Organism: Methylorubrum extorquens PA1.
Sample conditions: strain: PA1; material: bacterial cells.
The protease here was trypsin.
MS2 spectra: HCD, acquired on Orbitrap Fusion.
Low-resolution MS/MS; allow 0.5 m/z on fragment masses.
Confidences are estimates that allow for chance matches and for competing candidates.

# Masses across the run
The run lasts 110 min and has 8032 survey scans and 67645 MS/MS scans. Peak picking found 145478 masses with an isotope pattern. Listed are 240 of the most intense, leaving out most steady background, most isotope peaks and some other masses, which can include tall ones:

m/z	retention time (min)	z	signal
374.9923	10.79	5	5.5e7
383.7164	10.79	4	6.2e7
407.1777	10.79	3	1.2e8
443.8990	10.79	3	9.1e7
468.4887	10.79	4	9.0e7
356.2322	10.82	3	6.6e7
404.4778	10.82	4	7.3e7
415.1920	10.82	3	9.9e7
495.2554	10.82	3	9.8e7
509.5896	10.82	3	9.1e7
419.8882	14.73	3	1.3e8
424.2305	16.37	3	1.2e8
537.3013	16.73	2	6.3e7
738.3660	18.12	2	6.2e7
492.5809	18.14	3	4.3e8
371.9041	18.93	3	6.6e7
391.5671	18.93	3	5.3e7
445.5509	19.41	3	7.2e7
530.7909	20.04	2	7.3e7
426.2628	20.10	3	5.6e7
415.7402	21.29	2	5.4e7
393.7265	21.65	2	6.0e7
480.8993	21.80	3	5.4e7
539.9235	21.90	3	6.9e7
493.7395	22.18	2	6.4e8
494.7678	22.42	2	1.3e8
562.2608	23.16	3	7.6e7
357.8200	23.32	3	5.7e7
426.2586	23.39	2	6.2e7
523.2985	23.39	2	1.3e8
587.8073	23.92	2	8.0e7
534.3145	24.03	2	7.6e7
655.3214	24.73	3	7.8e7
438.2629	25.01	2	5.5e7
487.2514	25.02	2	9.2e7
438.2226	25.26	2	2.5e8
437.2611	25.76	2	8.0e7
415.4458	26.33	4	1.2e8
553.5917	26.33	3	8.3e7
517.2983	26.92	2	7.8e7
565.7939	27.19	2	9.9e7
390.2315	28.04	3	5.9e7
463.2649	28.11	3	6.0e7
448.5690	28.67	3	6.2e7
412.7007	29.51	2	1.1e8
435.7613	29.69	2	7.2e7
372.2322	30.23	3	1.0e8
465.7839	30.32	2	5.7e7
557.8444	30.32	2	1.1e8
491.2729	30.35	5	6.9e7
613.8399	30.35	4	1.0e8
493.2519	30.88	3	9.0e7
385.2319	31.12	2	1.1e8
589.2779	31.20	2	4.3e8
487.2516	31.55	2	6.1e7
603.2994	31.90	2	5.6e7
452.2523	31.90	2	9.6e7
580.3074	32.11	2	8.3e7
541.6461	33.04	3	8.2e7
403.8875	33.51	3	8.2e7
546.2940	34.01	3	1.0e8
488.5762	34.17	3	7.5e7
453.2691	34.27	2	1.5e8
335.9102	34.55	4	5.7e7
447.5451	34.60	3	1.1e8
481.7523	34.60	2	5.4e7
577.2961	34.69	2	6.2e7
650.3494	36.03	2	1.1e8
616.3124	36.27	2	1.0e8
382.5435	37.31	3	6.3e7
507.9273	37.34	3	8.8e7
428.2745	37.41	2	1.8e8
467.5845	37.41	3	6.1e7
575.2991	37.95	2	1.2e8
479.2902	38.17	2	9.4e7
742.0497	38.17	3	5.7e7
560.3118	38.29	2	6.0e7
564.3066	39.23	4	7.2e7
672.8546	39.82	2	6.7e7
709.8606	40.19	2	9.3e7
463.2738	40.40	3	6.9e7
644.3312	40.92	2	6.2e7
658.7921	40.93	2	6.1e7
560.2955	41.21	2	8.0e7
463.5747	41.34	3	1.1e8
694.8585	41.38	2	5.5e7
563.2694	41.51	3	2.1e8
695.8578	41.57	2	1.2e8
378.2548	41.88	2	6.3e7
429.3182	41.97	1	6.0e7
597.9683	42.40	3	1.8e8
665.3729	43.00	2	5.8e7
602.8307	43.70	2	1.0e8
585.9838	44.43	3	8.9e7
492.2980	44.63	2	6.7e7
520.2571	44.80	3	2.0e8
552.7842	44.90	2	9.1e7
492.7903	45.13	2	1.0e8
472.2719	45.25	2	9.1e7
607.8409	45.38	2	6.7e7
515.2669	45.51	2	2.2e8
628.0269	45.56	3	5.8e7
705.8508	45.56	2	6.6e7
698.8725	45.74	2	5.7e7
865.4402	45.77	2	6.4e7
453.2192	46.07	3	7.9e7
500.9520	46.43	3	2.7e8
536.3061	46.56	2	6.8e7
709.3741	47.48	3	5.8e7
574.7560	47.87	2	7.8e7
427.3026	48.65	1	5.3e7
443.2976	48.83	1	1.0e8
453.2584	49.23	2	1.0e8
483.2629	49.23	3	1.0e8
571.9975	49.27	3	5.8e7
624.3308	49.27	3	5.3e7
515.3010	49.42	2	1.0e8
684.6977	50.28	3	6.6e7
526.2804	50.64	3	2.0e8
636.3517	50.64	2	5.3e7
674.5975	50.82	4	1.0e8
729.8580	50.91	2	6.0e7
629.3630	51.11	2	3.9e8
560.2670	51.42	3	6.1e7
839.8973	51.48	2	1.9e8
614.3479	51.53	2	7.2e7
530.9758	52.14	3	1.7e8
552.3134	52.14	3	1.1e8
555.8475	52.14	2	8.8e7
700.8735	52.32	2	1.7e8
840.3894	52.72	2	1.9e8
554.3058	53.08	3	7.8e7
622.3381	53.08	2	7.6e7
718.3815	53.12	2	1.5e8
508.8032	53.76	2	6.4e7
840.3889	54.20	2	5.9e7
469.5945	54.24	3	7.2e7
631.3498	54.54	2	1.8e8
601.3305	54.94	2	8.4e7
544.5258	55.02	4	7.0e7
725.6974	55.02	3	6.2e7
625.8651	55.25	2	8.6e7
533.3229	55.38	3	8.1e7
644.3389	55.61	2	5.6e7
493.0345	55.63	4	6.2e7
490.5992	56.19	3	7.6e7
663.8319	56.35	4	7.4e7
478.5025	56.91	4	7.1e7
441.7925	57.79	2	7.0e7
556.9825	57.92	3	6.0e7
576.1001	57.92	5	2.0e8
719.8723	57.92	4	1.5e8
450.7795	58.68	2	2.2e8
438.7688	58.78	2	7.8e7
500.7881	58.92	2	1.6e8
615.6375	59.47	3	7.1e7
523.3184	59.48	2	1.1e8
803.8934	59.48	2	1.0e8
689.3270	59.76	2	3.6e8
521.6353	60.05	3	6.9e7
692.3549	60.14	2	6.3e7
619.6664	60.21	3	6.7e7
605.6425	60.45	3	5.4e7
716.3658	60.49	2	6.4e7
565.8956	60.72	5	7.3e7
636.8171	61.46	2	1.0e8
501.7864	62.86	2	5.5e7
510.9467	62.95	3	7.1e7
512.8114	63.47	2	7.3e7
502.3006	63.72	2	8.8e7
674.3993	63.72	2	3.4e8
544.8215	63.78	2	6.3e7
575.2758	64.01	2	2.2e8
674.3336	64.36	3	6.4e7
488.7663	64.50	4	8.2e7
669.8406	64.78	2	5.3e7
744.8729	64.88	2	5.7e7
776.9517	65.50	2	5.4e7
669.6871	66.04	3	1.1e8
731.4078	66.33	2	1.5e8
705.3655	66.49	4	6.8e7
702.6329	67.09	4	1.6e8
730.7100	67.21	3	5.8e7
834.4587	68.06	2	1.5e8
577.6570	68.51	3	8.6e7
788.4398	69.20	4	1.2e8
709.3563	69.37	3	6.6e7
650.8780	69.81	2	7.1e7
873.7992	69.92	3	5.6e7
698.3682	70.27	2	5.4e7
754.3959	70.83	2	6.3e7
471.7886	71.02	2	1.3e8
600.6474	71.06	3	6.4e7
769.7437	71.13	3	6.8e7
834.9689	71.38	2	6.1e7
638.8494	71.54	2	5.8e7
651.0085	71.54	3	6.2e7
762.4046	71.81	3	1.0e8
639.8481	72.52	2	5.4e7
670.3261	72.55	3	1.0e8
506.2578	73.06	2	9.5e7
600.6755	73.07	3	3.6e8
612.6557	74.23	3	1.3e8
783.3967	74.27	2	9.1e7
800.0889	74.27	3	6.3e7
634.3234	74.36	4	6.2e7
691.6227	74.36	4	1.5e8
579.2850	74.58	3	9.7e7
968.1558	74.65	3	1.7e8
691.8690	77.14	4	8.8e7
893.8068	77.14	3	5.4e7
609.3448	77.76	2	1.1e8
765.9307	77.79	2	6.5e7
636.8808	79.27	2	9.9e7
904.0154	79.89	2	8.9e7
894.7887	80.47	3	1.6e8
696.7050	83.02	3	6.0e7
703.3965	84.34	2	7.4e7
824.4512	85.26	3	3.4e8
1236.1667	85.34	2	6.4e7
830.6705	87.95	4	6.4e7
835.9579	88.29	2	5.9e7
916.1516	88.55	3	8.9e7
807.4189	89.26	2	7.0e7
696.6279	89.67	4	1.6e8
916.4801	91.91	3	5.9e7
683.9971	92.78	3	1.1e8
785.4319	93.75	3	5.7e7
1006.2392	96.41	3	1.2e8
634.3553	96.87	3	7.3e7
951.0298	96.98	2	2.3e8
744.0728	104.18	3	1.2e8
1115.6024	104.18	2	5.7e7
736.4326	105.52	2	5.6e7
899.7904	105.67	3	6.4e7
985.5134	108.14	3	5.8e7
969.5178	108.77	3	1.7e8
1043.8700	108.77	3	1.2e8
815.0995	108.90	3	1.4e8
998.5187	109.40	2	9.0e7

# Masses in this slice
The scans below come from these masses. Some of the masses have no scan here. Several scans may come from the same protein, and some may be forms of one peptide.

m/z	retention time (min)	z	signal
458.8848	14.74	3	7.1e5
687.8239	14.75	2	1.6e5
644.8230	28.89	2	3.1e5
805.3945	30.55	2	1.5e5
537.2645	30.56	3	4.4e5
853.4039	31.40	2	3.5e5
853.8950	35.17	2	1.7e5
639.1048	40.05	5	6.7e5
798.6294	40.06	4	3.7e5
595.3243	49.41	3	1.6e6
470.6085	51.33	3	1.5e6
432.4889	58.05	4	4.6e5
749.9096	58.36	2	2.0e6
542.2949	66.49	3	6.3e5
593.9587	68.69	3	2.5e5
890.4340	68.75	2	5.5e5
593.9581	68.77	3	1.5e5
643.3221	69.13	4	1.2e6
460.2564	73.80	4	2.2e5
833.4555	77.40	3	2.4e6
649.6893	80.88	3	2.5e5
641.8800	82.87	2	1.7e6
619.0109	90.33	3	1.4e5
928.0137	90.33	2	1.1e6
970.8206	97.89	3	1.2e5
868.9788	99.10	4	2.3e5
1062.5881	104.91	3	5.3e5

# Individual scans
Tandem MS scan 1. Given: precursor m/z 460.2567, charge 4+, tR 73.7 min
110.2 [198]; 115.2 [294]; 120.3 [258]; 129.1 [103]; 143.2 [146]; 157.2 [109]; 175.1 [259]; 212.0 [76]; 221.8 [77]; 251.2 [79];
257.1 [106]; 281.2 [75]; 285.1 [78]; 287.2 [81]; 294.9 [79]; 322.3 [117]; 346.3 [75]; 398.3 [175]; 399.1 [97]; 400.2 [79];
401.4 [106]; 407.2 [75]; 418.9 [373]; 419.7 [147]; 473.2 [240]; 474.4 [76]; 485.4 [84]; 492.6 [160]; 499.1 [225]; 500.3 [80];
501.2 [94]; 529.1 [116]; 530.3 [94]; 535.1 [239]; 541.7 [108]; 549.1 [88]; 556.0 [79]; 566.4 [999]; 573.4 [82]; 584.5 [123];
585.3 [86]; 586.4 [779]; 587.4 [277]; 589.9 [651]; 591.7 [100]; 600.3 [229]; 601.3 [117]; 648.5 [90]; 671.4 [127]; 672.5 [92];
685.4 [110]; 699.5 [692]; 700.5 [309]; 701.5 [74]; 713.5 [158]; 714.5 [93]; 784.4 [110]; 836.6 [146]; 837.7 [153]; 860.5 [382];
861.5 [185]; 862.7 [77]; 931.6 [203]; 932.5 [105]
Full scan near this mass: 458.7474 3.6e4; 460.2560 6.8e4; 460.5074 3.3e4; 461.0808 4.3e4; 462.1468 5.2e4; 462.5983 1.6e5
Candidates: {"AAGRDEAALFHLLNLAR": "99%"}
Protein: Chromosomal replication initiator protein DnaA domain-containing protein (KEC54_11790, A0AAX3WMV5, Methylorubrum extorquens)
Peak annotations: 566.4 = y(15)³⁺, 586.4 = y(5), 699.5 = y(6), 589.9 = y(16)³⁺, 700.5 = y(6) isotope, 115.2 = a(2), 587.4 = y(5) isotope, 175.1 = y(1), 473.2 = y(4), 600.3 = b(6), 110.2 = H immonium, 492.6 = y(8)²⁺, 836.6 = y(7), 143.2 = b(2), 671.4 = b(7), 584.5 = y(10)²⁺, 601.3 = b(6) isotope, 157.2 = y(1)-H2O, 549.1 = y(9)²⁺

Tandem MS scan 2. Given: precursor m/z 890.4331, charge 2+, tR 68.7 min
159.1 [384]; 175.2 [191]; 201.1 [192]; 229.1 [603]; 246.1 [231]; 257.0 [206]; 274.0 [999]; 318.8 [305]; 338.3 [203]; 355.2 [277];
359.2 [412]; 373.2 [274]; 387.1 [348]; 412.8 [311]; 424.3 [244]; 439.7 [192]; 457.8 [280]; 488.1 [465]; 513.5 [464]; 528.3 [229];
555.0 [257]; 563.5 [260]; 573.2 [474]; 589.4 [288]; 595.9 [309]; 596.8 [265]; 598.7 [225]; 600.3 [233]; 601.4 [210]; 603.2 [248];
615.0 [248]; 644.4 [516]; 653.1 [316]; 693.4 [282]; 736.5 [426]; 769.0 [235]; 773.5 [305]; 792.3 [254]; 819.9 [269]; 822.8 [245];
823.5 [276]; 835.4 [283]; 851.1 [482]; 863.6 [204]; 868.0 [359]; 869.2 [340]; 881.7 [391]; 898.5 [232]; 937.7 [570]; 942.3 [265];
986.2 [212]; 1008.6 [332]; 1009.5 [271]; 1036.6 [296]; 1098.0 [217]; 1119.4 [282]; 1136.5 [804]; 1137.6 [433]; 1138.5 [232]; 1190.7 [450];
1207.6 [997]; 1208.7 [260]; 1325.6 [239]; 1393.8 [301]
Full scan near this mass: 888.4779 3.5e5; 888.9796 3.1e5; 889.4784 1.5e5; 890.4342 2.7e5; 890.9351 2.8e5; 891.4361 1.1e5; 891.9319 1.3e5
Candidates: {"AAMIWAGAANSFTNQAR": "99%"}
Protein: DUF3313 domain-containing protein (KEC54_18850, A0A1P8QRK5, Methylorubrum extorquens)
Peak annotations: 274.0 = b(3), 1207.6 = y(12), 1136.5 = y(11), 937.7 = y(8), 644.4 = b(6), 573.2 = b(5), 488.1 = y(4), 1137.6 = y(11) isotope, 736.5 = y(6), 359.2 = a(4), 881.7 = precursor-H2O²⁺, 159.1 = W immonium, 387.1 = b(4), 1008.6 = y(9), 1393.8 = y(13), 589.4 = y(5), 823.5 = y(7), 1009.5 = y(9) isotope, 1208.7 = y(12) isotope, 246.1 = y(2) or a(3), 175.2 = y(1)

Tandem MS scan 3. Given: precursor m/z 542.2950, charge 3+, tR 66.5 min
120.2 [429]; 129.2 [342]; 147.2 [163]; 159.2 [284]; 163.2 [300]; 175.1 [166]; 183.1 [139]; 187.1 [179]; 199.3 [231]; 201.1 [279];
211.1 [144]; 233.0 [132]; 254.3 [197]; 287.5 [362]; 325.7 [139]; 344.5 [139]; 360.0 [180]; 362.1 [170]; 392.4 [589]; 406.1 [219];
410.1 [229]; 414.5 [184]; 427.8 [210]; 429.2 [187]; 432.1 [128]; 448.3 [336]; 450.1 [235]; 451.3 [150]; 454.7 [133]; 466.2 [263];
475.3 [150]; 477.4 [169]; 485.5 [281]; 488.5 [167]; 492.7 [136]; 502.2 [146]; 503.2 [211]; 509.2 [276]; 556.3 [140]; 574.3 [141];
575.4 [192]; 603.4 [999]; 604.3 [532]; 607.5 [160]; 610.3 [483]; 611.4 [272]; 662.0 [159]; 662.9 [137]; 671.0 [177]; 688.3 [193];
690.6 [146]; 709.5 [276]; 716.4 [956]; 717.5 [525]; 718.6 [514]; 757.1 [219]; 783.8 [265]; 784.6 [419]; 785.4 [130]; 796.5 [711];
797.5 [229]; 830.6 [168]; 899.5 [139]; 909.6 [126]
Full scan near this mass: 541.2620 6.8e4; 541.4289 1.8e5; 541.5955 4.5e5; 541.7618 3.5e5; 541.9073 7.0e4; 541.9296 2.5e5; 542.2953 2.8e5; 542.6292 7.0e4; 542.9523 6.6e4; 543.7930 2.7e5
Candidates: {"ARPYDILSVTFTNK": "99%"}
Protein: DNA 3'-5' helicase (Mchl_0367, B7KZ31, Methylorubrum extorquens)
Peak annotations: 603.4 = b(5), 716.4 = b(6), 796.5 = y(7), 717.5 = b(6) isotope, 610.3 = y(5), 120.2 = F immonium, 129.2 = y(1)-H2O, 163.2 = b(3)²⁺, 509.2 = y(4), 709.5 = y(6), 797.5 = y(7) isotope, 362.1 = y(3), 147.2 = y(1), 211.1 = b(2)-NH3, 909.6 = y(8)

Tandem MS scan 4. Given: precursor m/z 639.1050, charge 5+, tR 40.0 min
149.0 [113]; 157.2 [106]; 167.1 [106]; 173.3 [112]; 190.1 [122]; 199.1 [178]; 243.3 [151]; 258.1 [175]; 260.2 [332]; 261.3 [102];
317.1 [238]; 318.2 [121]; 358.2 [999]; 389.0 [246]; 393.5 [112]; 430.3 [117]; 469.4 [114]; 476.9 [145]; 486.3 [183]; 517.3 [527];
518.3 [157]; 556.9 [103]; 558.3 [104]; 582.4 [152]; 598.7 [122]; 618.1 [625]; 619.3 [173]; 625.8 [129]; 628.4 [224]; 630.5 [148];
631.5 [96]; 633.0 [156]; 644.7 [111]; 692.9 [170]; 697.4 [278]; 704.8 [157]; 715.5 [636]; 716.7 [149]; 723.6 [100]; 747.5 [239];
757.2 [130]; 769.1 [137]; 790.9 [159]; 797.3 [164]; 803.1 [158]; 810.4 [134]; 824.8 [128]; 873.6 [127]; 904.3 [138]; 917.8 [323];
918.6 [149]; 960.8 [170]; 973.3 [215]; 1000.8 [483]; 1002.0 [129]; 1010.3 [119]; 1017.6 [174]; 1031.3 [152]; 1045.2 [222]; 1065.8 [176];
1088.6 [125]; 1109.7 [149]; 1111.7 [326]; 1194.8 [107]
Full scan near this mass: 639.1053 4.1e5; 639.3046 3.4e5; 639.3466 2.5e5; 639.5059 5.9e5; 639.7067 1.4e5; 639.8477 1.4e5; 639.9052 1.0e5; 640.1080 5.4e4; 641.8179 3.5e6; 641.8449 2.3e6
Candidates: {"MQEPNDAHGAFRPRPSDDEAPSAPTSIAAR": "90%"}
Protein: DNA 3'-5' helicase (Mchl_0367, B7KZ31, Methylorubrum extorquens)
Peak annotations: 358.2 = y(7)²⁺ or b(6)²⁺, 715.5 = y(7), 618.1 = y(6), 517.3 = y(5), 260.2 = b(2), 1111.7 = b(20)²⁺, 697.4 = y(7)-H2O or b(6)-H2O, 389.0 = b(3), 317.1 = y(3), 486.3 = b(4), 619.3 = y(6) isotope, 518.3 = y(5) isotope, 716.7 = y(7) isotope, 873.6 = y(9), 430.3 = y(4), 1194.8 = b(22)-H2O²⁺ or y(23)-H2O²⁺, 157.2 = y(1)-H2O

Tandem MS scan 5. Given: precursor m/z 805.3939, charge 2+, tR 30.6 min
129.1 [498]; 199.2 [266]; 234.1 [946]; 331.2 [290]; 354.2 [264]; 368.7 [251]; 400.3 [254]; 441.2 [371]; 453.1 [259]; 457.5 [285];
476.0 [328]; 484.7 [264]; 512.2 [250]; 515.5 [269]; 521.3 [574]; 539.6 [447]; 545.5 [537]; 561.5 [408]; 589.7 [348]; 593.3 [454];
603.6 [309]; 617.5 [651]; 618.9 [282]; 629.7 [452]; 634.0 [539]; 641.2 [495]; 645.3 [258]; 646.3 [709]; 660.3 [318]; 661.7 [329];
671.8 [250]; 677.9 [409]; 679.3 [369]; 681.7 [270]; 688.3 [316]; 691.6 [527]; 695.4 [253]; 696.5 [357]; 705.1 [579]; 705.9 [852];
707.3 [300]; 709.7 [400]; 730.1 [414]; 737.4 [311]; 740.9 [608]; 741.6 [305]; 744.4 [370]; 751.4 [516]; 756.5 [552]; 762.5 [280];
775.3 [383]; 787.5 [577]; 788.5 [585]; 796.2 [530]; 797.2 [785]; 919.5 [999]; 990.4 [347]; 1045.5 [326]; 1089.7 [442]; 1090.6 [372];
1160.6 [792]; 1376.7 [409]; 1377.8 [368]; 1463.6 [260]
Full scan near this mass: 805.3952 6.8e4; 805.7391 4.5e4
Candidates: {"RDQFVASDAVASESK": "99%"}
Protein: DUF3313 domain-containing protein (KEC54_18850, A0A1P8QRK5, Methylorubrum extorquens)
Peak annotations: 919.5 = b(8), 234.1 = y(2), 1160.6 = b(11), 646.3 = b(5), 521.3 = y(5), 796.2 = precursor-H2O²⁺, 691.6 = y(7), 129.1 = a(1), 1089.7 = b(10), 1376.7 = b(13), 1090.6 = b(10) isotope, 1377.8 = b(13) isotope, 990.4 = b(9), 1463.6 = b(14), 400.3 = b(3)

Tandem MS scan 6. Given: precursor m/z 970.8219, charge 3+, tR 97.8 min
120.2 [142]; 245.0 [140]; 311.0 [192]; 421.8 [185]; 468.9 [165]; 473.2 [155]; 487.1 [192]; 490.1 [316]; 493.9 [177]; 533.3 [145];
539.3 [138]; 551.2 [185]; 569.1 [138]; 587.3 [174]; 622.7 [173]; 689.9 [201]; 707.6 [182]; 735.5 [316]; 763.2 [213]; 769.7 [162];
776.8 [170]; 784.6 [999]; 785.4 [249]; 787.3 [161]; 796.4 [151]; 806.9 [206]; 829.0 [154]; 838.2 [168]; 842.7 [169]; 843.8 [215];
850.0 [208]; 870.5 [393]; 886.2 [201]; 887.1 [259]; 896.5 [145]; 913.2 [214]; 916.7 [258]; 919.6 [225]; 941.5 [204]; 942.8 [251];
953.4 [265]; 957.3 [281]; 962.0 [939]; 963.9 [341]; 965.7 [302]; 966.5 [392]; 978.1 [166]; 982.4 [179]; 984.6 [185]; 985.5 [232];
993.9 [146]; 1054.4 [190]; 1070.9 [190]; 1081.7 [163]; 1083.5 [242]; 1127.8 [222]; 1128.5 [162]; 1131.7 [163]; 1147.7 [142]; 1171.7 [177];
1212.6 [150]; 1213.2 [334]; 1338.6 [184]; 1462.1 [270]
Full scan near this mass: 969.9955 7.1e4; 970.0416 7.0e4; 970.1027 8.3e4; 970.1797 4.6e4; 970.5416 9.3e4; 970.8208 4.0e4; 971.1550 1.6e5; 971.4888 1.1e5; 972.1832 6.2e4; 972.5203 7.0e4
Candidates: {"APGFDGILGDMVGLPPEWTDKGPGVSAAR": "90%"}
Protein: DUF3313 domain-containing protein (KEC54_18850, A0A1P8QRK5, Methylorubrum extorquens)
Peak annotations: 784.6 = y(15)²⁺, 735.5 = y(14)²⁺, 957.3 = y(10), 1127.8 = b(22)²⁺, 1070.9 = y(21)²⁺, 421.8 = y(9)²⁺, 984.6 = y(19)²⁺, 842.7 = y(9), 769.7 = b(16)²⁺, 1212.6 = b(13)-H2O or y(24)²⁺, 120.2 = F immonium

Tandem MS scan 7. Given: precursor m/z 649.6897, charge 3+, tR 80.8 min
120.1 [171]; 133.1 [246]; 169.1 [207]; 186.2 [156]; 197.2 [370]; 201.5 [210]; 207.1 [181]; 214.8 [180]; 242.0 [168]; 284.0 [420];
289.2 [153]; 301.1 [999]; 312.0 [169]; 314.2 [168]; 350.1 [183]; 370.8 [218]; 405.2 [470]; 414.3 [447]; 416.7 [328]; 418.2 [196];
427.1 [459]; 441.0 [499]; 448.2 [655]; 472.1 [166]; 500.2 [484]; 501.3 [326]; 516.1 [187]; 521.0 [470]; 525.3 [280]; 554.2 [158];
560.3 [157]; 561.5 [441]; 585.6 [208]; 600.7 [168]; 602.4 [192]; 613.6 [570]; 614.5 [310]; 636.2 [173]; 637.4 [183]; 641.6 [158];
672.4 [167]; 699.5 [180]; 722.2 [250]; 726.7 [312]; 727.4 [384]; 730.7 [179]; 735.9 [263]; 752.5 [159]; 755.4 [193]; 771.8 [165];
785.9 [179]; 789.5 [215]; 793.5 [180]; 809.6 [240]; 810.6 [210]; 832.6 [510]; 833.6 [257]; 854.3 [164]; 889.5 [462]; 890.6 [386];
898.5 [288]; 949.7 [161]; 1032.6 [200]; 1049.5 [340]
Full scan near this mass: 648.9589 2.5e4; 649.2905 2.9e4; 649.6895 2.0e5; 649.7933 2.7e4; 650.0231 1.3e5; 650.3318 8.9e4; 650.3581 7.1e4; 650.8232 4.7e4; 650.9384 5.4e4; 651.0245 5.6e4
Candidates: {"RFPVLLTAC(+57.02)GPVDGFGLK": "99%"}
Protein: Chromosomal replication initiator protein DnaA domain-containing protein (KEC54_11790, A0AAX3WMV5, Methylorubrum extorquens)
Peak annotations: 613.6 = b(5), 832.6 = y(8), 500.2 = b(4), 521.0 = y(5) or b(9)-H2O²⁺, 889.5 = y(9), 414.3 = b(7)²⁺, 1049.5 = y(10), 416.7 = y(8)²⁺, 726.7 = b(6), 898.5 = b(8), 525.3 = y(10)²⁺, 833.6 = y(8) isotope, 809.6 = b(7)-H2O, 636.2 = y(6), 120.1 = F immonium

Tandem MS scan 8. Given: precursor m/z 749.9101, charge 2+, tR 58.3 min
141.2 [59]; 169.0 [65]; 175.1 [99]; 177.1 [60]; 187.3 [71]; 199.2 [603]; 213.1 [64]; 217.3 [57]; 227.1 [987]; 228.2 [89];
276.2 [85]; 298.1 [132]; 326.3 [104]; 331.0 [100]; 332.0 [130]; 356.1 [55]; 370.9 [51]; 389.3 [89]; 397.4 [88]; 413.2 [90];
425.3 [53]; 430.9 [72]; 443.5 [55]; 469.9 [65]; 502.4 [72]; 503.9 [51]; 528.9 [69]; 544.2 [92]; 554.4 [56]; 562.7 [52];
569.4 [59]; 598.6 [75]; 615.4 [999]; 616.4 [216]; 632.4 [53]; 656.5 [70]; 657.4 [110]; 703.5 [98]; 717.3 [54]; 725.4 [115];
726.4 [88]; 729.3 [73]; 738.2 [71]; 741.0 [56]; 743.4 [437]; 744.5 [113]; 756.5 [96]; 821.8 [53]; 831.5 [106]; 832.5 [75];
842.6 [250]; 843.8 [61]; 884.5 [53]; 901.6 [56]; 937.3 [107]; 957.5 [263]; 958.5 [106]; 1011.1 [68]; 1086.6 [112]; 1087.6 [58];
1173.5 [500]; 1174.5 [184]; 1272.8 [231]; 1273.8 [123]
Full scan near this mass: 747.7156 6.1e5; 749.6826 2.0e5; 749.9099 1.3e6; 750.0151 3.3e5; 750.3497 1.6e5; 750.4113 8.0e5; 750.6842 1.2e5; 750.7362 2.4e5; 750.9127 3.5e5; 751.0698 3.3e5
Candidates: {"LLVSEDVQPETLR": "99%"}
Protein: AAA+ ATPase domain-containing protein (TK0001_0669, A0A2N9AIX1, Methylorubrum extorquens)
Peak annotations: 615.4 = y(5), 227.1 = b(2), 199.2 = a(2), 1173.5 = y(10), 743.4 = y(6), 957.5 = y(8), 842.6 = y(7), 1272.8 = y(11), 616.4 = y(5) isotope, 1174.5 = y(10) isotope, 1273.8 = y(11) isotope, 725.4 = y(6)-H2O, 744.5 = y(6) isotope, 1086.6 = y(9), 657.4 = b(6), 958.5 = y(8) isotope, 326.3 = b(3), 175.1 = y(1), 756.5 = b(7), 389.3 = y(3), 1087.6 = y(9) isotope, 741.0 = precursor-H2O²⁺, 884.5 = b(8)

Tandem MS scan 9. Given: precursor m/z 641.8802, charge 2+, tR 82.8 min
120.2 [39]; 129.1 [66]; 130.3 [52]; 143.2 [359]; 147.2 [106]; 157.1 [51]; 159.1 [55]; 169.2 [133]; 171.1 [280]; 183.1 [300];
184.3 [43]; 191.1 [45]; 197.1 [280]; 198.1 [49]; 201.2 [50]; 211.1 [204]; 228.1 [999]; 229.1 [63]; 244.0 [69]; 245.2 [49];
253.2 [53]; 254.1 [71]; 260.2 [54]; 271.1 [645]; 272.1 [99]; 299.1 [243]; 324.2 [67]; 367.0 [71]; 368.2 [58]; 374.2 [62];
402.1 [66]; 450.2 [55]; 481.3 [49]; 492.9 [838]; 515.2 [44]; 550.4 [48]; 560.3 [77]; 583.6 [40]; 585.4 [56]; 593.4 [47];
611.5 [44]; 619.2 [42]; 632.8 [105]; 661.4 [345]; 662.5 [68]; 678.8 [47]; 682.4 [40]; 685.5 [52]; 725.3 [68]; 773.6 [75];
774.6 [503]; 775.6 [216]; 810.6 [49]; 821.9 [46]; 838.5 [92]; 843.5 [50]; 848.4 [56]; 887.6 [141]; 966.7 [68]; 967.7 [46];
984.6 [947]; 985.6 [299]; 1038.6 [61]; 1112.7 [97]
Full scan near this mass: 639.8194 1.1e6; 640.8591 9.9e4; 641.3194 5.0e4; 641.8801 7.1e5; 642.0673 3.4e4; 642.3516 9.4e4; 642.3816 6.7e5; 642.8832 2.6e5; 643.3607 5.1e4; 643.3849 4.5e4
Candidates: {"GLGAPLLTWNIK": "99%"}
Protein: AAA+ ATPase domain-containing protein (TK0001_0669, A0A2N9AIX1, Methylorubrum extorquens)
Peak annotations: 228.1 = b(3), 984.6 = y(8), 492.9 = y(8)²⁺, 774.6 = y(6), 143.2 = a(2), 661.4 = y(5), 985.6 = y(8) isotope, 171.1 = b(2), 299.1 = b(4), 775.6 = y(6) isotope, 211.1 = b(3)-NH3, 887.6 = y(7), 147.2 = y(1), 632.8 = precursor-H2O²⁺, 1112.7 = y(10), 560.3 = y(4), 662.5 = y(5) isotope, 966.7 = y(8)-H2O, 129.1 = y(1)-H2O, 374.2 = y(3), 1038.6 = y(9)-NH3, 159.1 = W immonium, 260.2 = y(2), 967.7 = y(8)-H2O isotope

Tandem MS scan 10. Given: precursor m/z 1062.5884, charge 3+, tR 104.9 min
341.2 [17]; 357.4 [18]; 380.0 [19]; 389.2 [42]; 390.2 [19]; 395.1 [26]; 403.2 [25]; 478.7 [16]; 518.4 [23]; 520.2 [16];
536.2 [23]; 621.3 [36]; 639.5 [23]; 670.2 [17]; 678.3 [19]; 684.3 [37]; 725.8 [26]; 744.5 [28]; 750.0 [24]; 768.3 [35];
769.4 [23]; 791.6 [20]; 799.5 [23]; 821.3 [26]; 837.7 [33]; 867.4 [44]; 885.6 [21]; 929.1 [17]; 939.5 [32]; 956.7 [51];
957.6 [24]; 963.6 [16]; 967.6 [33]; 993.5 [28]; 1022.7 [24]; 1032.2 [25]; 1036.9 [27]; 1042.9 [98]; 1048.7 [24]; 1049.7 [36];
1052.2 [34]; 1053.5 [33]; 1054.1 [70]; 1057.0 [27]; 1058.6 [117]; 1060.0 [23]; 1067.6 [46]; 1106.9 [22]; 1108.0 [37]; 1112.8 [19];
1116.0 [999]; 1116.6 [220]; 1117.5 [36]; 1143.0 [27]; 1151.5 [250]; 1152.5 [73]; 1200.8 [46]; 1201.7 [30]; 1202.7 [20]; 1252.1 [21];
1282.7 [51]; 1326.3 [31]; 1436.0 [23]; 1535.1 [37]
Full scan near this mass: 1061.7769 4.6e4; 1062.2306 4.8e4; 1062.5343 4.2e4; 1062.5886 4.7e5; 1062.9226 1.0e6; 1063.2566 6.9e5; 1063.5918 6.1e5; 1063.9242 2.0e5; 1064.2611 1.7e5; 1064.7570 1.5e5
Candidates: {"FTGTESYVAPPDLTTAVNAAIVLERPLLVK": "90%"}
Protein: AAA+ ATPase domain-containing protein (TK0001_0669, A0A2N9AIX1, Methylorubrum extorquens)
Peak annotations: 1116.0 = y(21)²⁺, 1151.5 = y(22)²⁺, 1058.6 = y(20)-H2O²⁺ or y(20)-NH3²⁺, 1200.8 = y(23)²⁺, 389.2 = b(4)-H2O, 1535.1 = y(14), 1049.7 = y(9)-NH3, 967.6 = y(8), 1053.5 = b(10), 1048.7 = y(9)-H2O, 1436.0 = y(13), 885.6 = b(8)

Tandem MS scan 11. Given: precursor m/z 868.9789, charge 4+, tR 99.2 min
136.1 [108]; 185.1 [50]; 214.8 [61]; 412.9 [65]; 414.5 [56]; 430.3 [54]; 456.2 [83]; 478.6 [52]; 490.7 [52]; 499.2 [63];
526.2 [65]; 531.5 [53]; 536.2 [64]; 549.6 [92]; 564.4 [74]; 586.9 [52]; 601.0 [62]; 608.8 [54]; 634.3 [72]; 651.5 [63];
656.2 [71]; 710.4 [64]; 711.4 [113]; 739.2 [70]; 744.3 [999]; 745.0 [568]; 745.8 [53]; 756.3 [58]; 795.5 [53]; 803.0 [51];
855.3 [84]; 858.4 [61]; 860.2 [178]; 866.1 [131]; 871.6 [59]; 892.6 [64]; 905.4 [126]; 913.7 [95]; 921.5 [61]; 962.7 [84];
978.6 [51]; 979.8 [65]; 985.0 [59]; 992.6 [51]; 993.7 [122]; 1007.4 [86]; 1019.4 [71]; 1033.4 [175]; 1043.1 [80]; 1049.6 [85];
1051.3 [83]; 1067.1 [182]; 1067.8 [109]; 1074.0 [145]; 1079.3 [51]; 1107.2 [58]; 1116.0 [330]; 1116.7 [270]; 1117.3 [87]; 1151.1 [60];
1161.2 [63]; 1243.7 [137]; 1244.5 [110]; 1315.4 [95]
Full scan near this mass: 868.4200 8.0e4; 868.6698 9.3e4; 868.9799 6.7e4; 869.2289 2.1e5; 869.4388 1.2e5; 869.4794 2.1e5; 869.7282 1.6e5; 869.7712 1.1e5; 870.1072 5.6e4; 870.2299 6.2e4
Candidates: none found

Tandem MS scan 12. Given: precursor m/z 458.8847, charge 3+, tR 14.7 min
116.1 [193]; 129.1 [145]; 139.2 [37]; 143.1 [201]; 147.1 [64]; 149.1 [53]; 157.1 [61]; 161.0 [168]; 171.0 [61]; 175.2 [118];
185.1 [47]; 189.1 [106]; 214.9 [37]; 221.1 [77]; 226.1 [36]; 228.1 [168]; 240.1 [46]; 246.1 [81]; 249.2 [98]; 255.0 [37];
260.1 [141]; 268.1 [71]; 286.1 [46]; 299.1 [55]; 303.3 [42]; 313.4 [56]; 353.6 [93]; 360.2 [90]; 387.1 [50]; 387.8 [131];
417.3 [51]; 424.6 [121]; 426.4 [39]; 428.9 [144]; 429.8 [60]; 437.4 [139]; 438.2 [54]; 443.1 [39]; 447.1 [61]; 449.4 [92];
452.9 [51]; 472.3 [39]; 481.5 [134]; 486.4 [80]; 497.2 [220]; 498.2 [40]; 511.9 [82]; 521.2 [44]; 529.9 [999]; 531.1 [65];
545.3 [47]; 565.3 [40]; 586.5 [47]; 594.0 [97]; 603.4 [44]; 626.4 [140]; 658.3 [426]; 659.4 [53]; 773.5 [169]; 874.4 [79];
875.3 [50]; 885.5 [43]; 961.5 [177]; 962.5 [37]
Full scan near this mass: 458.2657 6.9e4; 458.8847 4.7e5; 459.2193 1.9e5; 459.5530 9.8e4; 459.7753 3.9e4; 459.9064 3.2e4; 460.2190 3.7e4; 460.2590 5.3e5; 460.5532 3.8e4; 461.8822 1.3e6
Candidates: {"STGAPSTFEHGQR": "99%"}
Protein: DNA 3'-5' helicase (Mchl_0367, B7KZ31, Methylorubrum extorquens)
Peak annotations: 529.9 = y(9)²⁺, 497.2 = y(4), 961.5 = y(8), 773.5 = y(6), 228.1 = b(3)-H2O, 161.0 = a(2), 428.9 = y(7)-H2O²⁺, 626.4 = y(5), 481.5 = y(8)²⁺, 175.2 = y(1), 189.1 = b(2), 249.2 = y(4)²⁺, 594.0 = y(11)²⁺, 353.6 = y(9)³⁺, 360.2 = y(3), 246.1 = b(3), 874.4 = y(7), 171.0 = b(2)-H2O, 157.1 = y(1)-H2O, 299.1 = b(4)-H2O, 875.3 = y(7) isotope, 387.1 = y(6)²⁺, 303.3 = y(2), 498.2 = y(4) isotope, 565.3 = y(10)²⁺, 962.5 = y(8) isotope

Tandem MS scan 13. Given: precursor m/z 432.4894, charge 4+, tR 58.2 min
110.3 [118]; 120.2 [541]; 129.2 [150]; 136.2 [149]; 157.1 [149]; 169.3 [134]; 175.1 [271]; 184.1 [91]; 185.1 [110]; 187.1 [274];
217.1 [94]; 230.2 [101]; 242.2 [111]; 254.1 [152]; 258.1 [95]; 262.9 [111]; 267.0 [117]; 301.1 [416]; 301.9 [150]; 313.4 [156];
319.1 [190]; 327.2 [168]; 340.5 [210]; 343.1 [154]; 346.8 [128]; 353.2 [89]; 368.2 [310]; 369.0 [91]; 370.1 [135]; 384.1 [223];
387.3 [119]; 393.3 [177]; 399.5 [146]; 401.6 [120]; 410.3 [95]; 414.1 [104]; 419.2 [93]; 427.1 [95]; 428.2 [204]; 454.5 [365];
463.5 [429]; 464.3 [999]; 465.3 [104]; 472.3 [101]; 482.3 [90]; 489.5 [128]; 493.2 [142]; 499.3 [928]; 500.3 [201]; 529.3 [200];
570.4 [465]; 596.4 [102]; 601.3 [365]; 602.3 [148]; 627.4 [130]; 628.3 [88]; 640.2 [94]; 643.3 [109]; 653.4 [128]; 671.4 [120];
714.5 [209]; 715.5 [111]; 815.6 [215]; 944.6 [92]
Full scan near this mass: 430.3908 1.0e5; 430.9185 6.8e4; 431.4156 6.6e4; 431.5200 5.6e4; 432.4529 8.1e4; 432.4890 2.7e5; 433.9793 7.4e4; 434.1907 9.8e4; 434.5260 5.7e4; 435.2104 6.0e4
Candidates: {"RGLGDATLQTLHAFAR": "99%"}
Protein: a variant or close relative of DNA 3'-5' helicase (Mchl_0367, B7KZ31, Methylorubrum extorquens)
Peak annotations: 464.3 = y(4), 499.3 = b(5), 120.2 = F immonium, 570.4 = b(6), 463.5 = y(8)-H2O²⁺, 301.1 = y(5)²⁺, 601.3 = y(5), 175.1 = y(1), 815.6 = y(7), 714.5 = y(6), 428.2 = precursor-H2O⁴⁺, 500.3 = b(5) isotope, 393.3 = y(3), 327.2 = b(3), 129.2 = a(1), 157.1 = y(1)-H2O, 602.3 = y(5) isotope, 653.4 = b(7)-H2O, 671.4 = b(7), 715.5 = y(6) isotope, 465.3 = y(4) isotope, 472.3 = y(8)²⁺

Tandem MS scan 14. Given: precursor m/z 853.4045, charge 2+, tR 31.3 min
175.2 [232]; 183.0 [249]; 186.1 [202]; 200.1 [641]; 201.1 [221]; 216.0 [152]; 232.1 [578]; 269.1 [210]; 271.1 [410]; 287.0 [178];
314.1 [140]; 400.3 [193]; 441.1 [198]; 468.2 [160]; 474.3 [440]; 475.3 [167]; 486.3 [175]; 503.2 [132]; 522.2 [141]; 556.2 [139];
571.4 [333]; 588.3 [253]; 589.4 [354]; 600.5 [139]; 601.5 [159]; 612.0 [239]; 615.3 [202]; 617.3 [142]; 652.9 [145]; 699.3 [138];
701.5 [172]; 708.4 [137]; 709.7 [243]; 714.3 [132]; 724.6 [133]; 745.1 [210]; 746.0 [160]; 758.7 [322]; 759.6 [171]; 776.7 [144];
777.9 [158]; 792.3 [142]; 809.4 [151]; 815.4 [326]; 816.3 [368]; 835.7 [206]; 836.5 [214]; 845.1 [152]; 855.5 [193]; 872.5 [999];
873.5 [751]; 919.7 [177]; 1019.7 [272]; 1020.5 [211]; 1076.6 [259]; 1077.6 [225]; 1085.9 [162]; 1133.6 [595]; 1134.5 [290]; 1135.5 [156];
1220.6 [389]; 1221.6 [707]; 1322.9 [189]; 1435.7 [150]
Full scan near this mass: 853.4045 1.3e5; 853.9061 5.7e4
Candidates: {"AQANTSGGFGGGLNGGQGR": "99%"}
Protein: DNA 3'-5' helicase (Mchl_0367, B7KZ31, Methylorubrum extorquens)
Peak annotations: 872.5 = y(10), 200.1 = b(2), 1133.6 = y(13), 232.1 = y(2), 474.3 = y(5), 271.1 = b(3), 1220.6 = y(14), 816.3 = b(9)-H2O, 815.4 = y(9), 1134.5 = y(13) isotope, 1019.7 = y(11), 1076.6 = y(12), 588.3 = y(6), 183.0 = b(2)-NH3, 175.2 = y(1), 1020.5 = y(11) isotope, 486.3 = b(5), 701.5 = y(7), 475.3 = y(5) isotope, 468.2 = b(5)-H2O, 1435.7 = y(16)

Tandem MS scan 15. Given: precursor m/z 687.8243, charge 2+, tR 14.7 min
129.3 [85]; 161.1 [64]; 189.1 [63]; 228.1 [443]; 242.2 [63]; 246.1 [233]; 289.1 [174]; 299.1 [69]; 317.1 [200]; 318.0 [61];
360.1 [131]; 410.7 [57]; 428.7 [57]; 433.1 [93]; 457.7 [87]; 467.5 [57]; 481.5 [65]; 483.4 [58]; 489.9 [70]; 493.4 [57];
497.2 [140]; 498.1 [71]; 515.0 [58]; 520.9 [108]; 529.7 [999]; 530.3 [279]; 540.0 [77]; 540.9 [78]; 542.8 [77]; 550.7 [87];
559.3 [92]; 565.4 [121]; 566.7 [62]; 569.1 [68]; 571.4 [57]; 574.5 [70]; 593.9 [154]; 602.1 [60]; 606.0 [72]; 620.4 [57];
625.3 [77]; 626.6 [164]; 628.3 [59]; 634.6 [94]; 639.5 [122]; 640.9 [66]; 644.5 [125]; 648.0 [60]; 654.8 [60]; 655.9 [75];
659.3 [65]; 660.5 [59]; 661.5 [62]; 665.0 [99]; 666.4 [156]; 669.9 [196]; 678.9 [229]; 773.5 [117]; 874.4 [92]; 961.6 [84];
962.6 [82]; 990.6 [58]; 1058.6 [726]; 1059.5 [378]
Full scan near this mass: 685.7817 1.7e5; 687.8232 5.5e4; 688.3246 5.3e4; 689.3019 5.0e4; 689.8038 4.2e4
Same neutral mass as scan 12, in a different charge state and at about the same time. Recurring here: scan 12's y(3), y(4), y(6), y(7), y(8), y(9)²⁺, y(10)²⁺ and y(11)²⁺.
Candidates: {"STGAPSTFEHGQR": "99%"}
Protein: DNA 3'-5' helicase (Mchl_0367, B7KZ31, Methylorubrum extorquens)
Peak annotations: 529.7 = y(9)²⁺, 1058.6 = y(9), 228.1 = b(3)-H2O, 1059.5 = y(9) isotope, 246.1 = b(3), 678.9 = precursor-H2O²⁺, 317.1 = b(4), 289.1 = a(4), 593.9 = y(11)²⁺, 497.2 = y(4), 360.1 = y(3), 644.5 = y(12)²⁺, 565.4 = y(10)²⁺, 773.5 = y(6), 520.9 = y(9)-H2O²⁺, 874.4 = y(7), 961.6 = y(8), 299.1 = b(4)-H2O, 161.1 = a(2), 189.1 = b(2)

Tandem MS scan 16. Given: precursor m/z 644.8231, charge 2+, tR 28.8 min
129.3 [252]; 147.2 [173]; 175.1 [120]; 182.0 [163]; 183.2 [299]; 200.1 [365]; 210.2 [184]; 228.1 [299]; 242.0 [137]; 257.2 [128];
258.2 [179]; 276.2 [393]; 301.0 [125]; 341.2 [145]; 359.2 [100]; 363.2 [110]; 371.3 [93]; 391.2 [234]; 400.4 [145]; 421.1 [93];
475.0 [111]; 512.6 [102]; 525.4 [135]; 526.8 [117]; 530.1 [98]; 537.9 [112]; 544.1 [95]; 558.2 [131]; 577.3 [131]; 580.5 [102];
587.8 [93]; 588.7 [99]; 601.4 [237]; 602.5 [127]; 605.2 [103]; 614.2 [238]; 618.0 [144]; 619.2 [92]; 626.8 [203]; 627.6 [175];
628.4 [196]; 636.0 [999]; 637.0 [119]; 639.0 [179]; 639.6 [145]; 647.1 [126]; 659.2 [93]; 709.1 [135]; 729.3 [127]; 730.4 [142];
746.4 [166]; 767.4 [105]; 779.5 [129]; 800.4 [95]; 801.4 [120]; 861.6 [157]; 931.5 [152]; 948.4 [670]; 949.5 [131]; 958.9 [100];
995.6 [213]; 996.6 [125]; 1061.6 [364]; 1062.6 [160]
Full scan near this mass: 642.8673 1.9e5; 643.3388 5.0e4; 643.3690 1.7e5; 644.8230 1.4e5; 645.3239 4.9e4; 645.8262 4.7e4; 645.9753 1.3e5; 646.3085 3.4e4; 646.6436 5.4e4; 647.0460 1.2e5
Candidates: {"QVISDQNIDEK": "99%"}
Protein: DNA 3'-5' helicase (Mchl_0367, B7KZ31, Methylorubrum extorquens)
Peak annotations: 636.0 = precursor-H2O²⁺, 948.4 = y(8), 276.2 = y(2), 200.1 = a(2), 1061.6 = y(9), 228.1 = b(2), 391.2 = y(3), 210.2 = b(2)-H2O, 258.2 = y(2)-H2O, 147.2 = y(1), 746.4 = y(6), 1062.6 = y(9) isotope, 341.2 = b(3), 525.4 = b(5)-H2O, 949.5 = y(8) isotope, 729.3 = y(6)-NH3, 475.0 = y(8)²⁺, 767.4 = b(7)-H2O

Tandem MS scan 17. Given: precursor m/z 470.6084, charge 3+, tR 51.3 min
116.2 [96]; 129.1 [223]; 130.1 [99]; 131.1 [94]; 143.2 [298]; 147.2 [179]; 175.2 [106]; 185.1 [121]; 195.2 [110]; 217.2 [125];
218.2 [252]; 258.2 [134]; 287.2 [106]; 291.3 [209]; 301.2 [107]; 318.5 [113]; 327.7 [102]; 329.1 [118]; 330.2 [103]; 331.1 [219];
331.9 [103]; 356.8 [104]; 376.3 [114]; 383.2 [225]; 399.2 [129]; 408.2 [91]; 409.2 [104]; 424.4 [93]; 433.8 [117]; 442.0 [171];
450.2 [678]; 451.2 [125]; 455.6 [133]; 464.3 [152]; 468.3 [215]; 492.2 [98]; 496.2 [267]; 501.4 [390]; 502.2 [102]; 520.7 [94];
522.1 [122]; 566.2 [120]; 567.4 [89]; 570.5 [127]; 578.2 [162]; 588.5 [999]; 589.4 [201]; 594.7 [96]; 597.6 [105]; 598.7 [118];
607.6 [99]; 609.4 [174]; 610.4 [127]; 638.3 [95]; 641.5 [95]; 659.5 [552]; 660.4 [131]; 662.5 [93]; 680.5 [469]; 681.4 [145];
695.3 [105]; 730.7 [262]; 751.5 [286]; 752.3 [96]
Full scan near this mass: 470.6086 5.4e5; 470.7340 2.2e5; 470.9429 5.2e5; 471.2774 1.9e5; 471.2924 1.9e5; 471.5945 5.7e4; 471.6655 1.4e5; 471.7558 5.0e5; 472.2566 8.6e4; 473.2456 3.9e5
Candidates: {"STGHILAAASGLIAK": "99%"}
Protein: DNA 3'-5' helicase (Mchl_0367, B7KZ31, Methylorubrum extorquens)
Peak annotations: 588.5 = y(6), 659.5 = y(7), 680.5 = b(7), 501.4 = y(5), 751.5 = b(8), 496.2 = b(5), 218.2 = y(2), 383.2 = b(4), 129.1 = y(1)-H2O, 468.3 = a(5), 589.4 = y(6) isotope, 147.2 = y(1), 609.4 = b(6), 681.4 = b(7) isotope, 660.4 = y(7) isotope, 376.3 = b(8)²⁺, 752.3 = b(8) isotope

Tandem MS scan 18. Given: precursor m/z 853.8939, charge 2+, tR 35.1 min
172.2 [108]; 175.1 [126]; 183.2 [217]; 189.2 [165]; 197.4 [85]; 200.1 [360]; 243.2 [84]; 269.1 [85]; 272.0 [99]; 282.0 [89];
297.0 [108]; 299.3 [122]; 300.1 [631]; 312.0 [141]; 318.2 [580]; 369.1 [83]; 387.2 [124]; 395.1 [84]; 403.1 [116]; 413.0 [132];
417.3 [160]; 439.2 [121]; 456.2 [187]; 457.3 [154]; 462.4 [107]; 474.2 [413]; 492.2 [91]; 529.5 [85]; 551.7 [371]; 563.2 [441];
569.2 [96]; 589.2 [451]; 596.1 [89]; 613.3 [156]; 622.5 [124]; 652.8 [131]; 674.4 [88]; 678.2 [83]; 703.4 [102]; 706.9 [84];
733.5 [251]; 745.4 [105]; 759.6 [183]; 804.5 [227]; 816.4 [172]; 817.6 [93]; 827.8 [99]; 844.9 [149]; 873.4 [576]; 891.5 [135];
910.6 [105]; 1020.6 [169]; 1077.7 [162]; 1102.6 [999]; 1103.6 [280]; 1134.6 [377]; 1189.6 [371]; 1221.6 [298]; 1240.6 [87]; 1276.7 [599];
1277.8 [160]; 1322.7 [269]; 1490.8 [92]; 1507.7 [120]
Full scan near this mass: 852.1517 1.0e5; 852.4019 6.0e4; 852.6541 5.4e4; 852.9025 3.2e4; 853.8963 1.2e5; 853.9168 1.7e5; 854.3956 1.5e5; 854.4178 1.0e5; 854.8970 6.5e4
Compared with scan 14, this peptide measures about 0.98 Da heavier. Shared peaks include scan 14's b(2), y(1) and y(5).
Candidates: {"AQANTSGGFGGGLN(+0.98)GGQGR": "99%"}
Protein: DNA 3'-5' helicase (Mchl_0367, B7KZ31, Methylorubrum extorquens)
Peak annotations: 873.4 = y(10), 589.2 = y(6), 474.2 = y(5), 1134.6 = y(13), 200.1 = b(2), 1221.6 = y(14), 1322.7 = y(15), 183.2 = b(2)-NH3, 456.2 = y(5)-H2O, 816.4 = y(9), 1020.6 = y(11), 1077.7 = y(12), 417.3 = y(4), 613.3 = b(7)-NH3, 844.9 = precursor-H2O²⁺, 891.5 = b(10), 175.1 = y(1), 1507.7 = y(17), 172.2 = a(2), 817.6 = y(9) isotope, 243.2 = a(3)

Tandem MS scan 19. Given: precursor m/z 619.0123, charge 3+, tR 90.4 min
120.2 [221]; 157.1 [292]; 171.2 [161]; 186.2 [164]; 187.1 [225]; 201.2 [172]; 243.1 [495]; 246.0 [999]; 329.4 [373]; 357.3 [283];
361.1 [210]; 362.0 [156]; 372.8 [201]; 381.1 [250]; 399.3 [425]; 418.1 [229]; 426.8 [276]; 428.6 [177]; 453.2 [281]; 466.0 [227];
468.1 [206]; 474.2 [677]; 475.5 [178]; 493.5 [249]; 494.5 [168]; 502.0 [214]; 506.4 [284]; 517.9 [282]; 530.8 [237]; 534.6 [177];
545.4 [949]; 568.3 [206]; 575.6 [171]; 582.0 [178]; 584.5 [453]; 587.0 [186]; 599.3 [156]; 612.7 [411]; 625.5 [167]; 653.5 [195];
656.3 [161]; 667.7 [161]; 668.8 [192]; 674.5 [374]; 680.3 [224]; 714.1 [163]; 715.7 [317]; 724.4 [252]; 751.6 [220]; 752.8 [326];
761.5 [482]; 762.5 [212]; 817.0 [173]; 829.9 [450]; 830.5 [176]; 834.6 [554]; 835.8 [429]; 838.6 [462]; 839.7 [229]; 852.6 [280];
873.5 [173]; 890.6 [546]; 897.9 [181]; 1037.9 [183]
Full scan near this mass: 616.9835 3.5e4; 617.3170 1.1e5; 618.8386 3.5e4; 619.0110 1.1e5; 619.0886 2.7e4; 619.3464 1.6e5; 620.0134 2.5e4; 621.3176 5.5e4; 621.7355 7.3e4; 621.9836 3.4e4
Candidates: {"LPIGLGSLTIESEALDAR": "99%"}
Protein: DUF3313 domain-containing protein (KEC54_18850, A0A1P8QRK5, Methylorubrum extorquens)
Peak annotations: 246.0 = y(2), 545.4 = y(5), 474.2 = y(4), 890.6 = y(8), 761.5 = y(7), 674.5 = y(6), 157.1 = y(1)-H2O, 852.6 = b(9), 426.8 = b(9)²⁺, 418.1 = b(9)-H2O²⁺, 751.6 = b(8), 762.5 = y(7) isotope, 361.1 = y(3), 873.5 = y(8)-NH3, 656.3 = b(13)²⁺ or y(6)-H2O

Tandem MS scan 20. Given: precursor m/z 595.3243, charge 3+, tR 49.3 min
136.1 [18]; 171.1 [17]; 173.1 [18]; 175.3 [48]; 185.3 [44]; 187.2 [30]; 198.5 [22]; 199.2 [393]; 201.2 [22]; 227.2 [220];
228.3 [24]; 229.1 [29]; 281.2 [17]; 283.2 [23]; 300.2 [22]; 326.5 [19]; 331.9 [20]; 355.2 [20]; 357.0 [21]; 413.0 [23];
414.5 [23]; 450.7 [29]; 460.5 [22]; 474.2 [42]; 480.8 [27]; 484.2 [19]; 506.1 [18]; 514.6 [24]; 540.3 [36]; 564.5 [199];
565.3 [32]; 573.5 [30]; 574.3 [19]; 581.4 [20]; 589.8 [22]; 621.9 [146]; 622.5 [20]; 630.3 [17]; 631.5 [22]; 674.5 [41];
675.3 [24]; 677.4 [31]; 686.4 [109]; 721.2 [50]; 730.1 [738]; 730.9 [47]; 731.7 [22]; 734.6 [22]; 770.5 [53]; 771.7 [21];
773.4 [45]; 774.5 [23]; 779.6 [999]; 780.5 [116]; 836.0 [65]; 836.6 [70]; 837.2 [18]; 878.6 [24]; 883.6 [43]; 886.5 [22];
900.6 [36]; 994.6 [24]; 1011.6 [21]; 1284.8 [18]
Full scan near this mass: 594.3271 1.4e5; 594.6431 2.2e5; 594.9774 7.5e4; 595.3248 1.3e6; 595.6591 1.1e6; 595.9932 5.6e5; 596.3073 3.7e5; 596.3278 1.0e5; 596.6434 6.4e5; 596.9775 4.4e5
Compared with scan 8, the neutral mass is about 285.15 Da heavier. Recurring here: scan 8's b(2) and y(1). Moved by the same mass: that scan's y(3) to 674.5 (y(5) here), y(5) to 900.6 (y(7) here).
Candidates: {"LLVSEDVQPETLRER": "99%"}
Protein: AAA+ ATPase domain-containing protein (TK0001_0669, A0A2N9AIX1, Methylorubrum extorquens)
Peak annotations: 779.6 = y(13)²⁺, 730.1 = y(12)²⁺, 199.2 = a(2), 227.2 = b(2), 564.5 = y(9)²⁺, 621.9 = y(10)²⁺, 686.4 = y(11)²⁺, 836.0 = y(14)²⁺, 770.5 = y(13)-H2O²⁺, 175.3 = y(1), 674.5 = y(5), 900.6 = y(7), 677.4 = y(11)-H2O²⁺, 573.5 = y(4), 1011.6 = y(8)-NH3

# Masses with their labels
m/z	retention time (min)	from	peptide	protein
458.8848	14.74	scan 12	STGAPSTFEHGQR	DNA 3'-5' helicase (B7KZ31)
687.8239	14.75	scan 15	STGAPSTFEHGQR	DNA 3'-5' helicase (B7KZ31)
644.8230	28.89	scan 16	QVISDQNIDEK	DNA 3'-5' helicase (B7KZ31)
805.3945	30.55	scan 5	RDQFVASDAVASESK	DUF3313 domain-containing protein (A0A1P8QRK5)
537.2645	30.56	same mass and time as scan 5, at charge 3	RDQFVASDAVASESK	DUF3313 domain-containing protein (A0A1P8QRK5)
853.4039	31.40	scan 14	AQANTSGGFGGGLNGGQGR	DNA 3'-5' helicase (B7KZ31)
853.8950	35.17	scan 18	AQANTSGGFGGGLN(+0.98)GGQGR	DNA 3'-5' helicase (B7KZ31)
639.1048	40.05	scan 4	MQEPNDAHGAFRPRPSDDEAPSAPTSIAAR	DNA 3'-5' helicase (B7KZ31)
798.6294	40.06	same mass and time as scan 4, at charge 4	MQEPNDAHGAFRPRPSDDEAPSAPTSIAAR	DNA 3'-5' helicase (B7KZ31)
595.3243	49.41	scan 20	LLVSEDVQPETLRER	AAA+ ATPase domain-containing protein (A0A2N9AIX1)
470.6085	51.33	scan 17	STGHILAAASGLIAK	DNA 3'-5' helicase (B7KZ31)
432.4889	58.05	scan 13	RGLGDATLQTLHAFAR	a variant or close relative of DNA 3'-5' helicase (B7KZ31)
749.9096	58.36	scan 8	LLVSEDVQPETLR	AAA+ ATPase domain-containing protein (A0A2N9AIX1)
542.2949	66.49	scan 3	ARPYDILSVTFTNK	DNA 3'-5' helicase (B7KZ31)
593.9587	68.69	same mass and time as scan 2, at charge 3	AAMIWAGAANSFTNQAR	DUF3313 domain-containing protein (A0A1P8QRK5)
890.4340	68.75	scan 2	AAMIWAGAANSFTNQAR	DUF3313 domain-containing protein (A0A1P8QRK5)
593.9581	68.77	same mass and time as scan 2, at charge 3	AAMIWAGAANSFTNQAR	DUF3313 domain-containing protein (A0A1P8QRK5)
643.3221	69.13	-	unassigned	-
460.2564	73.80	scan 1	AAGRDEAALFHLLNLAR	Chromosomal replication initiator protein DnaA domain-containing protein (A0AAX3WMV5)
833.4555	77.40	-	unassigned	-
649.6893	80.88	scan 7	RFPVLLTAC(+57.02)GPVDGFGLK	Chromosomal replication initiator protein DnaA domain-containing protein (A0AAX3WMV5)
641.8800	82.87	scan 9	GLGAPLLTWNIK	AAA+ ATPase domain-containing protein (A0A2N9AIX1)
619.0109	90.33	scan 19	LPIGLGSLTIESEALDAR	DUF3313 domain-containing protein (A0A1P8QRK5)
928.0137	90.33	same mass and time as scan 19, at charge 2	LPIGLGSLTIESEALDAR	DUF3313 domain-containing protein (A0A1P8QRK5)
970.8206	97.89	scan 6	APGFDGILGDMVGLPPEWTDKGPGVSAAR	DUF3313 domain-containing protein (A0A1P8QRK5)
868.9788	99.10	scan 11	unassigned	-
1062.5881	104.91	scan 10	FTGTESYVAPPDLTTAVNAAIVLERPLLVK	AAA+ ATPase domain-containing protein (A0A2N9AIX1)

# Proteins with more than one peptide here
- Scans 1 and 7: 2 peptides of Chromosomal replication initiator protein DnaA domain-containing protein (KEC54_11790, A0AAX3WMV5, Methylorubrum extorquens). These scans cover residues 102-118 and 121-138 of its 252 residues.
- Scans 2, 5, 6 and 19: 4 peptides of DUF3313 domain-containing protein (KEC54_18850, A0A1P8QRK5, Methylorubrum extorquens). These scans cover residues 41-55, 168-185, 190-206 and 267-295 of its 295 residues.
- Scans 3, 4, 12, 13, 14, 15, 16, 17 and 18: 7 peptides of DNA 3'-5' helicase (Mchl_0367, B7KZ31, Methylorubrum extorquens) or of its close relatives.
- Scans 8, 9, 10 and 20: 4 peptides of AAA+ ATPase domain-containing protein (TK0001_0669, A0A2N9AIX1, Methylorubrum extorquens). These scans cover residues 3-32, 49-60 and 232-246 of its 283 residues.